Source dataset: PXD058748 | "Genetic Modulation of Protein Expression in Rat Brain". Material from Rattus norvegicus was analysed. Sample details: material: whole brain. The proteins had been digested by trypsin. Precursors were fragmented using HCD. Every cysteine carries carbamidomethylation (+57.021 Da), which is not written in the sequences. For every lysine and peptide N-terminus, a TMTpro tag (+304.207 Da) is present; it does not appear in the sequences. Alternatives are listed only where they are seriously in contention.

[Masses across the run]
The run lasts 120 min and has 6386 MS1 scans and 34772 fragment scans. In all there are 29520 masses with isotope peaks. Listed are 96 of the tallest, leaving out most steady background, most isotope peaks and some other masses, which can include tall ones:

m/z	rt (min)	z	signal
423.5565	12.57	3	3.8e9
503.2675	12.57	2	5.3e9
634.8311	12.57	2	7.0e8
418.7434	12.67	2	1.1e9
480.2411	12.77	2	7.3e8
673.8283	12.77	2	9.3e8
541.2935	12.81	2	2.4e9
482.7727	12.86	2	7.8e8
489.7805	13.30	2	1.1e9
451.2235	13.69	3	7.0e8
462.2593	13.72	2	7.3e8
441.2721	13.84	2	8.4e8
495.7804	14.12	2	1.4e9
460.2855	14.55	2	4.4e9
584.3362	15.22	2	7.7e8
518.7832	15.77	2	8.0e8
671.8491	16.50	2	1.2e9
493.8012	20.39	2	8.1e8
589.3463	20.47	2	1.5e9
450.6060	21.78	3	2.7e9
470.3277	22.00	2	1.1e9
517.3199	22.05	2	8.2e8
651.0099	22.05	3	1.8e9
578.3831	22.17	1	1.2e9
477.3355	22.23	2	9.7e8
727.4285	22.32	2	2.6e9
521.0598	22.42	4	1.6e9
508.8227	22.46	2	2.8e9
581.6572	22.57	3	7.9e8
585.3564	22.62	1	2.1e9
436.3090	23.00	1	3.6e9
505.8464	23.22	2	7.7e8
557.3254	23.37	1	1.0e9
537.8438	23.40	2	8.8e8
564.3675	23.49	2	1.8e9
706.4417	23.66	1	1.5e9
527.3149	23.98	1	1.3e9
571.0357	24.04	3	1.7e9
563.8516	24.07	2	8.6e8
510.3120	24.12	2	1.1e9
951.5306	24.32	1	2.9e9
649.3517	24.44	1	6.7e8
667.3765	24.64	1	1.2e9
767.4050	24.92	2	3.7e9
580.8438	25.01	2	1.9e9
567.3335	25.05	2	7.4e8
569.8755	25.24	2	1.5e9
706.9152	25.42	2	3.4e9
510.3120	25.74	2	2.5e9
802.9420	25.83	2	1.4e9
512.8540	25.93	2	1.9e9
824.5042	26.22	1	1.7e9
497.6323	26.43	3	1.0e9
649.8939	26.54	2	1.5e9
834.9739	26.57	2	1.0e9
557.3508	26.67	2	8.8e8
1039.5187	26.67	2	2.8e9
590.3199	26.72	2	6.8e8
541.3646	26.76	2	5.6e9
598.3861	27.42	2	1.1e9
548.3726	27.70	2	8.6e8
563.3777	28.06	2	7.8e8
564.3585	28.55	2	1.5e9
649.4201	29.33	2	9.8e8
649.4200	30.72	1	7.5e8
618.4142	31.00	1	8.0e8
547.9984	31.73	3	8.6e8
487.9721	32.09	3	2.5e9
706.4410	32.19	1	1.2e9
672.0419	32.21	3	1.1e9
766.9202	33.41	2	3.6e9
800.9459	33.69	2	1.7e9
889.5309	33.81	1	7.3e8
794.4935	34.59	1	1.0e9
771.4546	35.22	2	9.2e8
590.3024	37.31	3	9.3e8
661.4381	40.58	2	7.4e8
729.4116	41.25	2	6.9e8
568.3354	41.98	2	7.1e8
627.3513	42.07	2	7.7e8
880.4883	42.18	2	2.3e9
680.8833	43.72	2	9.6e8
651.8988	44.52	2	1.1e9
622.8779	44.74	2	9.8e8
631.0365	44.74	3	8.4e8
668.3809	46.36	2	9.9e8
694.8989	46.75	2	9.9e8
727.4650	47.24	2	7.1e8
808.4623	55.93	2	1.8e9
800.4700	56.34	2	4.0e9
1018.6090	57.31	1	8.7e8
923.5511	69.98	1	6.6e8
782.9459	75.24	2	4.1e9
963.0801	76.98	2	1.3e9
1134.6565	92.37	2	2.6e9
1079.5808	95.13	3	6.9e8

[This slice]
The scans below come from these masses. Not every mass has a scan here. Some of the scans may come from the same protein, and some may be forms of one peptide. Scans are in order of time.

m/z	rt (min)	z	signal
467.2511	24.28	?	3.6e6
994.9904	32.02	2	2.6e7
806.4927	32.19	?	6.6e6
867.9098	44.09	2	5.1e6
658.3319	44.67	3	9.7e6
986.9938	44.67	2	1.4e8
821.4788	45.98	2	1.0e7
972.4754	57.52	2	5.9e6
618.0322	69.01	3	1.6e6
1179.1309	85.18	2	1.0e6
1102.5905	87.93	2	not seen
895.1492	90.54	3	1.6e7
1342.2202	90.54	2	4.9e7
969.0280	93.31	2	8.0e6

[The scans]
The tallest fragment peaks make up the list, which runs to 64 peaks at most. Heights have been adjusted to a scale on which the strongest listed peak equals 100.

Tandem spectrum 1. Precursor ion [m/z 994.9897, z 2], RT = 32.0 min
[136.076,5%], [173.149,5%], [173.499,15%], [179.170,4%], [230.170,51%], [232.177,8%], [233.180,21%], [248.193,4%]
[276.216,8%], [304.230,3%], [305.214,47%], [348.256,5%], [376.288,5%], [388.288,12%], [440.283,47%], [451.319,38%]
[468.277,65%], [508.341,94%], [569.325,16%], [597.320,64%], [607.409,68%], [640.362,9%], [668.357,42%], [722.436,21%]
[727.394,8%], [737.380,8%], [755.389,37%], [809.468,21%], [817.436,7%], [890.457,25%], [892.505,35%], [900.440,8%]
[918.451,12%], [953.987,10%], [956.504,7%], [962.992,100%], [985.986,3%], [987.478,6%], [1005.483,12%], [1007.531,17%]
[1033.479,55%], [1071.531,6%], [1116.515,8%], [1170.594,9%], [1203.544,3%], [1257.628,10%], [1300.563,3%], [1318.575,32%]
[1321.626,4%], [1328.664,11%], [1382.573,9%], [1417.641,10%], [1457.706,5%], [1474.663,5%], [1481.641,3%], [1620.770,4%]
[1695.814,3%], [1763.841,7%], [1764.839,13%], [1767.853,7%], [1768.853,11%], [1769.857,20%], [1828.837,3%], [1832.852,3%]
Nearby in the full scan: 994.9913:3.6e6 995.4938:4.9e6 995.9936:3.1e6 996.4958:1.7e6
Marked peaks: y1 +K (451.319), y2 +G (508.341), y3 +V (607.409), y4 +D (722.436), y5 +S (809.468), y6 +M(ox) (956.504), y7 +D (1071.531), y9 +SY (1321.626), b1 +Y (468.277), b2 +E (597.320), b3 +A (668.357), b4 +S (755.389), b5 +Y (918.451), b6 +D (1033.479), b9 +M(ox)SD (1382.573), b10 +V (1481.641), y6-64 (892.505), y7-64 (1007.531), y8-64 (1170.594), y9-64 (1257.628), y10-64 (1328.664), y11-64 (1457.706), b4-18 (737.380), b5-18 (900.440), b7-64 (1116.515), b8-64 (1203.544), b9-64 (1318.575), b10-64 (1417.641), b11-64 (1474.663), a1 (440.283), a2 (569.325), a3 (640.362), a4 (727.394), a5 (890.457), a6 (1005.483), precursor-64^2 (962.992), precursor-18^2 (985.986), imm. Y (136.076), whole tag (305.214)
Plausible peptides:
1. YEASYDM(ox)SDVGK - 99%
Protein: ATP-dependent 6-phosphofructokinase, platelet type (Pfkp, P47860)

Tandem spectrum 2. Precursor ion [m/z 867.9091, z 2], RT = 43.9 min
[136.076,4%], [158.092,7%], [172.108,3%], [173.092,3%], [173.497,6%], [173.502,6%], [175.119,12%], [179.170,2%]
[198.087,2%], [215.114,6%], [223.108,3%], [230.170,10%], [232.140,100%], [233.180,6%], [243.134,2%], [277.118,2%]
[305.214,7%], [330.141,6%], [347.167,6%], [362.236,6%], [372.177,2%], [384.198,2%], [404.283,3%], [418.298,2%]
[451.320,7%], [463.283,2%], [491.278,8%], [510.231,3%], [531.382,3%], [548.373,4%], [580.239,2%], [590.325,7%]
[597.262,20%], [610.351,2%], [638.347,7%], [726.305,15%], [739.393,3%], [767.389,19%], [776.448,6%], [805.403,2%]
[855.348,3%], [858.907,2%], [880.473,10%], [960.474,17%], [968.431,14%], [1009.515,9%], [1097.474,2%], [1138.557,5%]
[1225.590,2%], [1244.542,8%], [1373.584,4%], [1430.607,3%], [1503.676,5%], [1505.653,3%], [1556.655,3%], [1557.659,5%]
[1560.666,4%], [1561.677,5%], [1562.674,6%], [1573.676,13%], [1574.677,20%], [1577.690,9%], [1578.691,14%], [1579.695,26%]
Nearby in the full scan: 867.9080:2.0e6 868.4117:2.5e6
Marked peaks: y1 +R (175.119), y2 +G (232.140), y3 +D (347.167), y4 +Y (510.231), y5 +S (597.262), y6 +E (726.305), y7 +E (855.348), y8 +L (968.431), y9 +E (1097.474), y10 +F (1244.542), y11 +E (1373.584), b1 +G (362.236), b2 +E (491.278), b3 +F (638.347), b4 +E (767.389), b5 +L (880.473), b6 +E (1009.515), b7 +E (1138.557), b8 +S (1225.590), b10 +YD (1503.676), y1-17 (158.092), y2-17 (215.114), y3-17 (330.141), y5-17 (580.239), a2 (463.283), a3 (610.351), a4 (739.393), precursor-18^2 (858.907), int. EL (243.134), int. EF (277.118), int. ELE (372.177), imm. Y (136.076), whole tag (305.214)
Plausible peptides:
1. GEFELEESYDGR - 99%
Protein: peptidylprolyl isomerase (Fkbp15, A0A8I5ZXY2)

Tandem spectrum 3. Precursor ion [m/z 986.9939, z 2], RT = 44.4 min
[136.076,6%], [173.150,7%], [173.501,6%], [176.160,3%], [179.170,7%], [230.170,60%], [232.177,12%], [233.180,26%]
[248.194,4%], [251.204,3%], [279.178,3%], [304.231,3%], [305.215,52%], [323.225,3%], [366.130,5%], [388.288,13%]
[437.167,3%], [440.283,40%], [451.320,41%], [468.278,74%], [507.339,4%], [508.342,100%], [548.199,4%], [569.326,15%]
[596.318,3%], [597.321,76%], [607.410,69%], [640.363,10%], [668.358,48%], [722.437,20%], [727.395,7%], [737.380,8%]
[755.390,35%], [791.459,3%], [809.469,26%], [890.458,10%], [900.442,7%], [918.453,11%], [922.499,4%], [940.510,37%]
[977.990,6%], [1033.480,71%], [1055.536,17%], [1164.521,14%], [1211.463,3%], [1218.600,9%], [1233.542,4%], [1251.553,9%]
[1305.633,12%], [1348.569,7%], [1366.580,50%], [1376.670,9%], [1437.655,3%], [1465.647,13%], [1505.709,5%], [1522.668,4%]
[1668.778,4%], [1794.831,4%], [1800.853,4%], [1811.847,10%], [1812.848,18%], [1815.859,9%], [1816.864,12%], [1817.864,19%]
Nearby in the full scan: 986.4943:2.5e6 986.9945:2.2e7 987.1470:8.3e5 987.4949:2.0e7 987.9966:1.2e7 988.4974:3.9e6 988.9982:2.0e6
Relative to scan 1, the neutral mass is about 15.99 Da lighter. Shared peaks include that scan's b4, b5, b6, y1, y2, y3, y4 and y5. Moved by the same mass: scan 1's b9 to 1366.580, b10 to 1465.647, y6 to 940.510, y7 to 1055.536, y9 to 1305.633.
Marked peaks: y1 +K (451.320), y2 +G (508.342), y3 +V (607.410), y4 +D (722.437), y5 +S (809.469), y6 +M (940.510), y7 +D (1055.536), y8 +Y (1218.600), y9 +S (1305.633), y10 +A (1376.670), y11 +E (1505.709), b1 +Y (468.278), b2 +E (597.321), b3 +A (668.358), b4 +S (755.390), b5 +Y (918.453), b6 +D (1033.480), b7 +M (1164.521), b8 +S (1251.553), b9 +D (1366.580), b10 +V (1465.647), b11 +G (1522.668), y5-18 (791.459), y6-18 (922.499), b4-18 (737.380), b5-18 (900.442), b8-18 (1233.542), b9-18 (1348.569), a1 (440.283), a2 (569.326), a3 (640.363), a4 (727.395), a5 (890.458), a10 (1437.655), precursor-18^2 (977.990), int. SYD (366.130), int. ASYD (437.167), imm. Y (136.076), whole tag (305.215)
Plausible peptides:
1. YEASYDMSDVGK - 99%
Protein: ATP-dependent 6-phosphofructokinase, platelet type (Pfkp, P47860)

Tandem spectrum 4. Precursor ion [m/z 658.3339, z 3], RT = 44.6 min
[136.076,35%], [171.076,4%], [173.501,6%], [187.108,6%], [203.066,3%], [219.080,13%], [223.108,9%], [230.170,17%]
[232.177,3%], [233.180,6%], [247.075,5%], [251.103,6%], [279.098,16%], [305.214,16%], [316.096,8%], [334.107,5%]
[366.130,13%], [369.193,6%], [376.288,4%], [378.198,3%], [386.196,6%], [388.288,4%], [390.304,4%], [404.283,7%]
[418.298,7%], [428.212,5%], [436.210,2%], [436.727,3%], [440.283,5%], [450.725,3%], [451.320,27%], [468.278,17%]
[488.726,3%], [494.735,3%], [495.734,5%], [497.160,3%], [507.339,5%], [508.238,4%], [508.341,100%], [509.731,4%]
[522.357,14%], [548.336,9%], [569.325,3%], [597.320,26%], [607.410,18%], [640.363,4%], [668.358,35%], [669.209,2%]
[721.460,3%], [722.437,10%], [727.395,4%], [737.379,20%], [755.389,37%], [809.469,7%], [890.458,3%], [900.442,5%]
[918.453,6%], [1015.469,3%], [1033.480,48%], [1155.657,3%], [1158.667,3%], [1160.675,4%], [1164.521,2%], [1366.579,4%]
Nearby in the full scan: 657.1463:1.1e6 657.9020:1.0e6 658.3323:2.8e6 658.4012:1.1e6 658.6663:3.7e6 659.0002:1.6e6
The same neutral mass as scan 3, in a different charge state and at about the same time. Shared peaks include scan 3's b6, b7, b9, y1, y2, y3, y4 and y5.
Marked peaks: y1 +K (451.320), y2 +G (508.341), y3 +V (607.410), y4 +D (722.437), y5 +S (809.469), b1 +Y (468.278), b2 +E (597.320), b3 +A (668.358), b4 +S (755.389), b5 +Y (918.453), b6 +D (1033.480), b7 +M (1164.521), b9 +SD (1366.579), b4-18 (737.379), b5-18 (900.442), b6-18 (1015.469), a1 (440.283), a2 (569.325), a3 (640.363), a4 (727.395), a5 (890.458), int. SD (203.066), int. MS (219.080), int. SY-28 (223.108), int. DM (247.075), int. SY (251.103), int. YD (279.098), int. DMS-18 (316.096), int. DMS (334.107), int. SYD (366.130), imm. Y (136.076), whole tag (305.214)
Plausible peptides:
1. YEASYDMSDVGK - 99%
Protein: ATP-dependent 6-phosphofructokinase, platelet type (Pfkp, P47860)

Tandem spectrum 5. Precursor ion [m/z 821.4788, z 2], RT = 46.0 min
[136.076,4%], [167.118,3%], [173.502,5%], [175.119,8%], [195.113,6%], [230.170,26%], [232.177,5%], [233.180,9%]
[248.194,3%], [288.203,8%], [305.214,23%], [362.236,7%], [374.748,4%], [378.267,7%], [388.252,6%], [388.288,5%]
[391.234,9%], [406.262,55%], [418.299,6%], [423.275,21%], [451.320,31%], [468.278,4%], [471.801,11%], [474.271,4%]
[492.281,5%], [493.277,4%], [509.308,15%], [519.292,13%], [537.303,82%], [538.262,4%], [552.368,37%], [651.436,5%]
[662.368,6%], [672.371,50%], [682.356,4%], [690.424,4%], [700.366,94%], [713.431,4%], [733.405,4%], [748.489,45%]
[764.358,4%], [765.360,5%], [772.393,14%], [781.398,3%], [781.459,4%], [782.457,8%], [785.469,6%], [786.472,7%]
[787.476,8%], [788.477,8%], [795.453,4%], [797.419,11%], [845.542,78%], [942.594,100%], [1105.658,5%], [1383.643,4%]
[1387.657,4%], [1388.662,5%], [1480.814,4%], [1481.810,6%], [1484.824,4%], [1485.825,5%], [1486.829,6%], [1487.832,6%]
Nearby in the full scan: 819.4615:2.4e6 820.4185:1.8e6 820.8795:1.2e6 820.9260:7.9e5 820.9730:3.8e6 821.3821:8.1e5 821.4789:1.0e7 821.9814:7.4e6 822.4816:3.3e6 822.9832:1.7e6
Marked peaks: y1 +K (451.320), y2 +T (552.368), y3 +V (651.436), y4 +P (748.489), y4^2 (374.748), y5 +P (845.542), y5^2 (423.275), y6 +P (942.594), y6^2 (471.801), y7 +Y (1105.658), b1 +T (406.262), b2 +M (537.303), b3 +Y (700.366), b4 +P (797.419), b2-18 (519.292), b3-18 (682.356), a1 (378.267), a2 (509.308), a3 (672.371), int. PP-28 (167.118), int. PP (195.113), int. PPPV (391.234), int. PPPVT (492.281), imm. Y (136.076), whole tag (305.214)
Plausible peptides:
1. TMYPPPVTK - 99%
Protein: Elongator complex protein 1 (Elp1, Q8VHU4)

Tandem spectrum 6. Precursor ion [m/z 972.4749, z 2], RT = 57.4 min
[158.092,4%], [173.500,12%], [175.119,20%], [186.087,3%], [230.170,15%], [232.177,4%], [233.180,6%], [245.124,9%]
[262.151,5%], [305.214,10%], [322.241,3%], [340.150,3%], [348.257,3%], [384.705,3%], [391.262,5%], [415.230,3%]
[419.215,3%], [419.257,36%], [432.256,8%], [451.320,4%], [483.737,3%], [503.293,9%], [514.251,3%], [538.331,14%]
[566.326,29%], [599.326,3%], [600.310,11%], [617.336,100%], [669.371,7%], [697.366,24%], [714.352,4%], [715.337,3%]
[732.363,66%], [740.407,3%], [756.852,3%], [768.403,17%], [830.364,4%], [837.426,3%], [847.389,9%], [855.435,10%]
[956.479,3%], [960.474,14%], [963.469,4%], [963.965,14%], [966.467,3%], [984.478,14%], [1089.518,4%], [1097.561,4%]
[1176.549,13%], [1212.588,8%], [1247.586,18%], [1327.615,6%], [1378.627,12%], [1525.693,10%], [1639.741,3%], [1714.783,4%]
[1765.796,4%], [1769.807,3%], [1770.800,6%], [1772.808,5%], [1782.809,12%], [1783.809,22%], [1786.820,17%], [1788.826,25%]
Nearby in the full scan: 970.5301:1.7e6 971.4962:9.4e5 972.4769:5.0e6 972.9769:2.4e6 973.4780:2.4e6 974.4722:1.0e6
Marked peaks: y1 +R (175.119), y2 +S (262.151), y4 +GL (432.256), y5 +A (503.293), y6 +N (617.336), y7 +D (732.363), y8 +D (847.389), y9 +L (960.474), y10 +E (1089.518), y11 +S (1176.549), y12 +A (1247.586), y13 +M (1378.627), y14 +F (1525.693), b1 +N (419.257), b2 +F (566.326), b3 +M (697.366), b4 +A (768.403), b5 +S (855.435), b6 +E (984.478), b7 +L (1097.561), b8 +D (1212.588), b9 +D (1327.615), y1-17 (158.092), y2-17 (245.124), y4-17 (415.230), y6-18 (599.326), y6-17 (600.310), y7-18 (714.352), y7-17 (715.337), y8-17 (830.364), b5-18 (837.426), b6-18 (966.467), a1 (391.262), a2 (538.331), a3 (669.371), a4 (740.407), a6 (956.479), precursor-18^2 (963.469), precursor-17^2 (963.965), int. NA (186.087), whole tag (305.214)
Plausible peptides:
1. NFMASELDDNAGLSR - 99%
Protein: Adhesion G protein-coupled receptor B3 (Adgrb3, D4A831)

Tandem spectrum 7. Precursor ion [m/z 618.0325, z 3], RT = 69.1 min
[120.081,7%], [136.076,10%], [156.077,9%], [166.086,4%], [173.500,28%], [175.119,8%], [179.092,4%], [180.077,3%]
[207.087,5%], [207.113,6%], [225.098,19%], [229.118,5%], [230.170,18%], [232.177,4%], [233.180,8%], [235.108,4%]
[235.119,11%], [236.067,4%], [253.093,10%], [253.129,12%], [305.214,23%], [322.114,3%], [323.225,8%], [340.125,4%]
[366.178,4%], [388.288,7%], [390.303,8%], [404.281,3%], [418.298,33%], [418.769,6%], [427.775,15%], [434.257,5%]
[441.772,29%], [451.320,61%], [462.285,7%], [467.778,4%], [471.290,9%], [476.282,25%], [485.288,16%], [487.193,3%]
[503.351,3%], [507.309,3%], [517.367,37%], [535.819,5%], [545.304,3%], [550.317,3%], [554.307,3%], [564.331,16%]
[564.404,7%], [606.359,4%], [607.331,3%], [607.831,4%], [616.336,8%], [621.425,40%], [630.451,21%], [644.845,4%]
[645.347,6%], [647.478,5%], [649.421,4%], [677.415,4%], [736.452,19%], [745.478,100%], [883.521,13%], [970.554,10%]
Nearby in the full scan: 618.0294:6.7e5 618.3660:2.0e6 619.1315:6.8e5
Marked peaks: y1 +K (451.320), y2 +L (564.404), y3 +G (621.425), y4 +D (736.452), y5 +F (883.521), y6 +S (970.554), y7^2 +H (554.307), b1 +L (418.298), b2 +V (517.367), b3 +L (630.451), b4 +D (745.478), b5^2 +H (441.772), b6^2 +S (485.288), b8^2 +FD (616.336), b9^2 +G (644.845), y7-18^2 (545.304), b6-18^2 (476.282), b8-18^2 (607.331), a1 (390.303), int. HS-18 (207.087), int. SF-28 (207.113), int. HS (225.098), int. LD (229.118), int. SF (235.108), int. DH (253.093), int. DHS-18 (322.114), int. DHS (340.125), int. LDH (366.178), int. DHSF (487.193), imm. F (120.081), whole tag (305.214), b8-18^2 isotope (607.831), b9^2 isotope (645.347)
Plausible peptides:
1. LVLDHSFDGLK - 99%
Protein: Rho guanine nucleotide exchange factor 28 (Arhgef28, P0C6P5)

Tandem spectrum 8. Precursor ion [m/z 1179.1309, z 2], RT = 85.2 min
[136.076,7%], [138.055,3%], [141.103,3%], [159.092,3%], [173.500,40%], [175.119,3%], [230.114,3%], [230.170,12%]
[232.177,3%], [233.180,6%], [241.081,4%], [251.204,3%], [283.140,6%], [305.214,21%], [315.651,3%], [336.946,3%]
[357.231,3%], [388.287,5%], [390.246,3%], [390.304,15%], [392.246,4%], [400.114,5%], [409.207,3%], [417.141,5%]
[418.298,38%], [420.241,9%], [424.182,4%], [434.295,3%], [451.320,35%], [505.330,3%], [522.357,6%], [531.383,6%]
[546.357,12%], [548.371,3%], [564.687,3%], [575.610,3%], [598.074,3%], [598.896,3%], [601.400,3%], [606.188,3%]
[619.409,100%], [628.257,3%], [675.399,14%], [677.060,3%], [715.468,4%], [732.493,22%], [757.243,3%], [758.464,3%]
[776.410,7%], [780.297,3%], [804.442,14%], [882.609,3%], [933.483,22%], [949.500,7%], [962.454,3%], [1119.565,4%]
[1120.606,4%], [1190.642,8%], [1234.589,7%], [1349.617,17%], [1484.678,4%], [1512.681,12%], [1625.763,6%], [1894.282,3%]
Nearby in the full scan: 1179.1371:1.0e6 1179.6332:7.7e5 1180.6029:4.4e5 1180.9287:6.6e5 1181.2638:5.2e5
Marked peaks: y1 +K (451.320), y2 +A (522.357), y3 +P (619.409), y4 +I (732.493), b1 +I (418.298), b2 +Q (546.357), b3 +E (675.399), b4 +E (804.442), b5 +E (933.483), b6 +W (1119.565), b7 +D (1234.589), b8 +D (1349.617), b9 +Y (1512.681), b10 +I (1625.763), y1-17 (434.295), y2-17 (505.330), y3-18 (601.400), y4-17 (715.468), a1 (390.304), a9 (1484.678), int. WDD (417.141), imm. Y (136.076), imm. W (159.092), whole tag (305.214)
Plausible peptides:
1. IQEEEWDDYIIPAK - 99%
Protein: Rho guanine nucleotide exchange factor 28 (Arhgef28, P0C6P5)

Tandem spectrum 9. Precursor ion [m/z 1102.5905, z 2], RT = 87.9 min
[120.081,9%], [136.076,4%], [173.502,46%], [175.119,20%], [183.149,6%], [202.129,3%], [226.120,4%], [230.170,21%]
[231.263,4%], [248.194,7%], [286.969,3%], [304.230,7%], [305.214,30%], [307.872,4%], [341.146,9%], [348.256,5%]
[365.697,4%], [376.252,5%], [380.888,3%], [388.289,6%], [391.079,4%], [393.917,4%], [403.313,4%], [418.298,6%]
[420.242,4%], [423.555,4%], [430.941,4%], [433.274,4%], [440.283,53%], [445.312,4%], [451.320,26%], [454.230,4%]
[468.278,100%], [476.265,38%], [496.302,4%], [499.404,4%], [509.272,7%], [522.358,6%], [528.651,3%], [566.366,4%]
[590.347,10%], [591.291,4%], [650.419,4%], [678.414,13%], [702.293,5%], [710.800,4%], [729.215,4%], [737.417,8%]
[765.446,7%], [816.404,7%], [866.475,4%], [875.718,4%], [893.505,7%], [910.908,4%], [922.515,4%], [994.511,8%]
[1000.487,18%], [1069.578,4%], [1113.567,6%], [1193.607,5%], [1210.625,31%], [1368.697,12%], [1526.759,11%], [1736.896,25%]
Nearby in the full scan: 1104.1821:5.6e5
Marked peaks: y1 +R (175.119), y4 +LMG (476.265), y5 +D (591.291), y7 +PQ (816.404), y9 +PS (1000.487), y10 +L (1113.567), y11 +P (1210.625), y13 +GT (1368.697), y15 +SA (1526.759), y17 +PL (1736.896), b1 +Y (468.278), b3 +PL (678.414), b4 +S (765.446), b6 +AG (893.505), y11-17 (1193.607), a1 (440.283), a3 (650.419), int. PQ (226.120), int. PQD (341.146), int. PQDL (454.230), imm. Y (136.076), whole tag (305.214)
Plausible peptides:
1. YPLSAGTPLPSPQDLMGR - 99%
Protein: 1-phosphatidylinositol 4,5-bisphosphate phosphodiesterase (Plcb3, Q45QJ4)

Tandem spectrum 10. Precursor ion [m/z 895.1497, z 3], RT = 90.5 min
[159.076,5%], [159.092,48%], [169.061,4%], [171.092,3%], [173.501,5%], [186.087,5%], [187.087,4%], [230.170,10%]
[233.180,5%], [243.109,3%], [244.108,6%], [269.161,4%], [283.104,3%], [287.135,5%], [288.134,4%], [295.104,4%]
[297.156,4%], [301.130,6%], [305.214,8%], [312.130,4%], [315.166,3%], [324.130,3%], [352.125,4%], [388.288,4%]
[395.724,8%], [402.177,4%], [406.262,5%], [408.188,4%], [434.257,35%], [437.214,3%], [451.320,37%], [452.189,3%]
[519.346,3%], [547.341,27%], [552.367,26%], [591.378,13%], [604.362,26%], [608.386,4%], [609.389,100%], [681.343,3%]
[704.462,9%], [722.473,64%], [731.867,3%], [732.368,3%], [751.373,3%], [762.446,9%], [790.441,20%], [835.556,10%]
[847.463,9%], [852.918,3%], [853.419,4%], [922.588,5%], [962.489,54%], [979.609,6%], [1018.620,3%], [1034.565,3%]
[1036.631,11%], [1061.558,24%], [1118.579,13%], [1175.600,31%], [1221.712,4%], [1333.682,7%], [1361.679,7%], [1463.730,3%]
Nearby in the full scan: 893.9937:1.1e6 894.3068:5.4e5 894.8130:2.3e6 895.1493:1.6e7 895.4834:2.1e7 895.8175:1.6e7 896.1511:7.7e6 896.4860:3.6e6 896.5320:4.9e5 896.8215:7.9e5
Marked peaks: y1 +K (451.320), y2 +T (552.367), y3 +G (609.389), y4 +L (722.473), y5 +I (835.556), y6 +S (922.588), y7 +G (979.609), y8 +G (1036.631), y10 +GQ (1221.712), b1 +E (434.257), b2 +I (547.341), b3 +G (604.362), b4 +W (790.441), b5 +G (847.463), b6 +D (962.489), b7 +V (1061.558), b8 +G (1118.579), b9 +G (1175.600), b10 +W (1361.679), y3-18 (591.378), y4-18 (704.462), y8-18 (1018.620), a1 (406.262), a2 (519.346), a4 (762.446), a10 (1333.682), int. TG (159.076), int. GQ (186.087), int. GQG (243.109), int. GW (244.108), int. TGQ (287.135), int. WT (288.134), int. GWG (301.130), int. GGSI (315.166), int. GGWT (402.177), imm. W (159.092), whole tag (305.214)
Plausible peptides:
1. EIGWGDVGGWTGQGGSILGTK - 99%
Protein: ATP-dependent 6-phosphofructokinase, platelet type (Pfkp, P47860)

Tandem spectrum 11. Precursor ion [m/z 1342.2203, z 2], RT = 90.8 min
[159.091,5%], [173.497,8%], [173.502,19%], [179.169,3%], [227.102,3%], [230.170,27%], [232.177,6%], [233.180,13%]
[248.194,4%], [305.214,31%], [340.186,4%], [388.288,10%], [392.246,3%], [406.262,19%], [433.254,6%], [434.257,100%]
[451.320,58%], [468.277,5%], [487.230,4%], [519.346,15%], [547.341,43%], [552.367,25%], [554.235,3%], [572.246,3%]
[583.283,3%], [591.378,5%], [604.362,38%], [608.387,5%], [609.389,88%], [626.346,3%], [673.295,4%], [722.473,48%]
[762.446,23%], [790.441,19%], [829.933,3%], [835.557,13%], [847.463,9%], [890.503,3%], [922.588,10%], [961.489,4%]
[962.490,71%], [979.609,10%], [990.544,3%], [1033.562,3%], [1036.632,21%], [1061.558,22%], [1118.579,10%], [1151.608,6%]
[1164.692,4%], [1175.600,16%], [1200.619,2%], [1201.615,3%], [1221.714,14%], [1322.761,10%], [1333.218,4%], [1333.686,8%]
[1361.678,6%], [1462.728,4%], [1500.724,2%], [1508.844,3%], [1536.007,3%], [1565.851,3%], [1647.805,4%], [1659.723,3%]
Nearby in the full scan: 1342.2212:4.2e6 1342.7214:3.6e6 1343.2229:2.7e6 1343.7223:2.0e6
Same neutral mass as scan 10, in a different charge state and at about the same time. Recurring here: that scan's y2, y3, y4, y5, y6, y7, y8 and y10.
Marked peaks: y1 +K (451.320), y2 +T (552.367), y3 +G (609.389), y4 +L (722.473), y5 +I (835.557), y6 +S (922.588), y7 +G (979.609), y8 +G (1036.632), y9 +Q (1164.692), y10 +G (1221.714), y11 +T (1322.761), y12 +W (1508.844), y13 +G (1565.851), b1 +E (434.257), b2 +I (547.341), b3 +G (604.362), b4 +W (790.441), b5 +G (847.463), b6 +D (962.490), b7 +V (1061.558), b8 +G (1118.579), b9 +G (1175.600), b10 +W (1361.678), b11 +T (1462.728), b13 +GQ (1647.805), y3-18 (591.378), a1 (406.262), a2 (519.346), a4 (762.446), a7 (1033.562), a10 (1333.686), precursor-18^2 (1333.218), imm. W (159.091), whole tag (305.214)
Plausible peptides:
1. EIGWGDVGGWTGQGGSILGTK - 99%
Protein: ATP-dependent 6-phosphofructokinase, platelet type (Pfkp, P47860)

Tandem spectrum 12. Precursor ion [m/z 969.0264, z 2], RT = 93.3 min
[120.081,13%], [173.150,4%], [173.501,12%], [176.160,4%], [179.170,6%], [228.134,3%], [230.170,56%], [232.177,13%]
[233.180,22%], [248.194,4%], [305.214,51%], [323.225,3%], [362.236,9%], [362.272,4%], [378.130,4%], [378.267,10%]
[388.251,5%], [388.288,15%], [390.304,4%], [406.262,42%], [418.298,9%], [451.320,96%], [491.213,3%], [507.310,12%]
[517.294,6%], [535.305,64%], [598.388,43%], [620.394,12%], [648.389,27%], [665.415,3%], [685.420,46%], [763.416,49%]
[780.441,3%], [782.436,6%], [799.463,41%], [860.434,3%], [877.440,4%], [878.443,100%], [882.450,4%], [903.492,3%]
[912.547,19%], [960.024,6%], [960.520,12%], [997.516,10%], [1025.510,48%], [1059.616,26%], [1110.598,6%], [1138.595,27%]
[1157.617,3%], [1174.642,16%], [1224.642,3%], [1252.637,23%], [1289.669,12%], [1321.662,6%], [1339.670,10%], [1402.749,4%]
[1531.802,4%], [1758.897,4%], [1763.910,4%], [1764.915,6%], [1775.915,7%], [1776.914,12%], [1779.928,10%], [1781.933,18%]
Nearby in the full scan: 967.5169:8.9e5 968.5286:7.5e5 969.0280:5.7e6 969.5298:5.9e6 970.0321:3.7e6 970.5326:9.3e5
Marked peaks: y1 +K (451.320), y2 +F (598.388), y3 +S (685.420), y4 +N (799.463), y5 +L (912.547), y6 +F (1059.616), y7 +D (1174.642), y8 +D (1289.669), y9 +I (1402.749), y10 +E (1531.802), b1 +T (406.262), b2 +E (535.305), b3 +I (648.389), b4 +D (763.416), b5 +D (878.443), b6 +F (1025.510), b7 +L (1138.595), b8 +N (1252.637), b9 +S (1339.670), y4-17 (782.436), y7-17 (1157.617), b2-18 (517.294), b5-18 (860.434), b9-18 (1321.662), a1 (378.267), a2 (507.310), a3 (620.394), a6 (997.516), a7 (1110.598), a8 (1224.642), precursor-18^2 (960.024), precursor-17^2 (960.520), int. LN (228.134), int. DDF (378.130), int. IDDF (491.213), imm. F (120.081), whole tag (305.214)
Plausible peptides:
1. TEIDDFLNSFK - 99%
Protein: Vacuolar protein sorting-associated protein 37A (Vps37a, A6JPV3)

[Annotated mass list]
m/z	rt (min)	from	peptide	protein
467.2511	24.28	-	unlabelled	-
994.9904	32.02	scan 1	YEASYDM(ox)SDVGK	Pfkp
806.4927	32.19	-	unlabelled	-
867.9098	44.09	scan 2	GEFELEESYDGR	Fkbp15
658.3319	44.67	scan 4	YEASYDMSDVGK	Pfkp
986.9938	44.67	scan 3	YEASYDMSDVGK	Pfkp
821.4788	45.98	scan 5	TMYPPPVTK	Elp1
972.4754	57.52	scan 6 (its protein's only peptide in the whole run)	NFMASELDDNAGLSR	Adgrb3 (rests on one peptide)
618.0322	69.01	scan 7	LVLDHSFDGLK	Arhgef28
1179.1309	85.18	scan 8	IQEEEWDDYIIPAK	Arhgef28
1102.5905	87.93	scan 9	YPLSAGTPLPSPQDLMGR	Plcb3
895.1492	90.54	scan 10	EIGWGDVGGWTGQGGSILGTK	Pfkp
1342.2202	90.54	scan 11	EIGWGDVGGWTGQGGSILGTK	Pfkp
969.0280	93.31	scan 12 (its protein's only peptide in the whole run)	TEIDDFLNSFK	Vps37a (rests on one peptide)

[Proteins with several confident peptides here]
- Scans 1, 3, 4, 10 and 11: 2 peptides of ATP-dependent 6-phosphofructokinase, platelet type (Pfkp, P47860). These scans cover residues 460-480 and 764-775 of its 788 residues.
- Scans 7 and 8: 2 peptides of Rho guanine nucleotide exchange factor 28 (Arhgef28, P0C6P5). These scans cover residues 339-349 and 597-610 of its 1700 residues.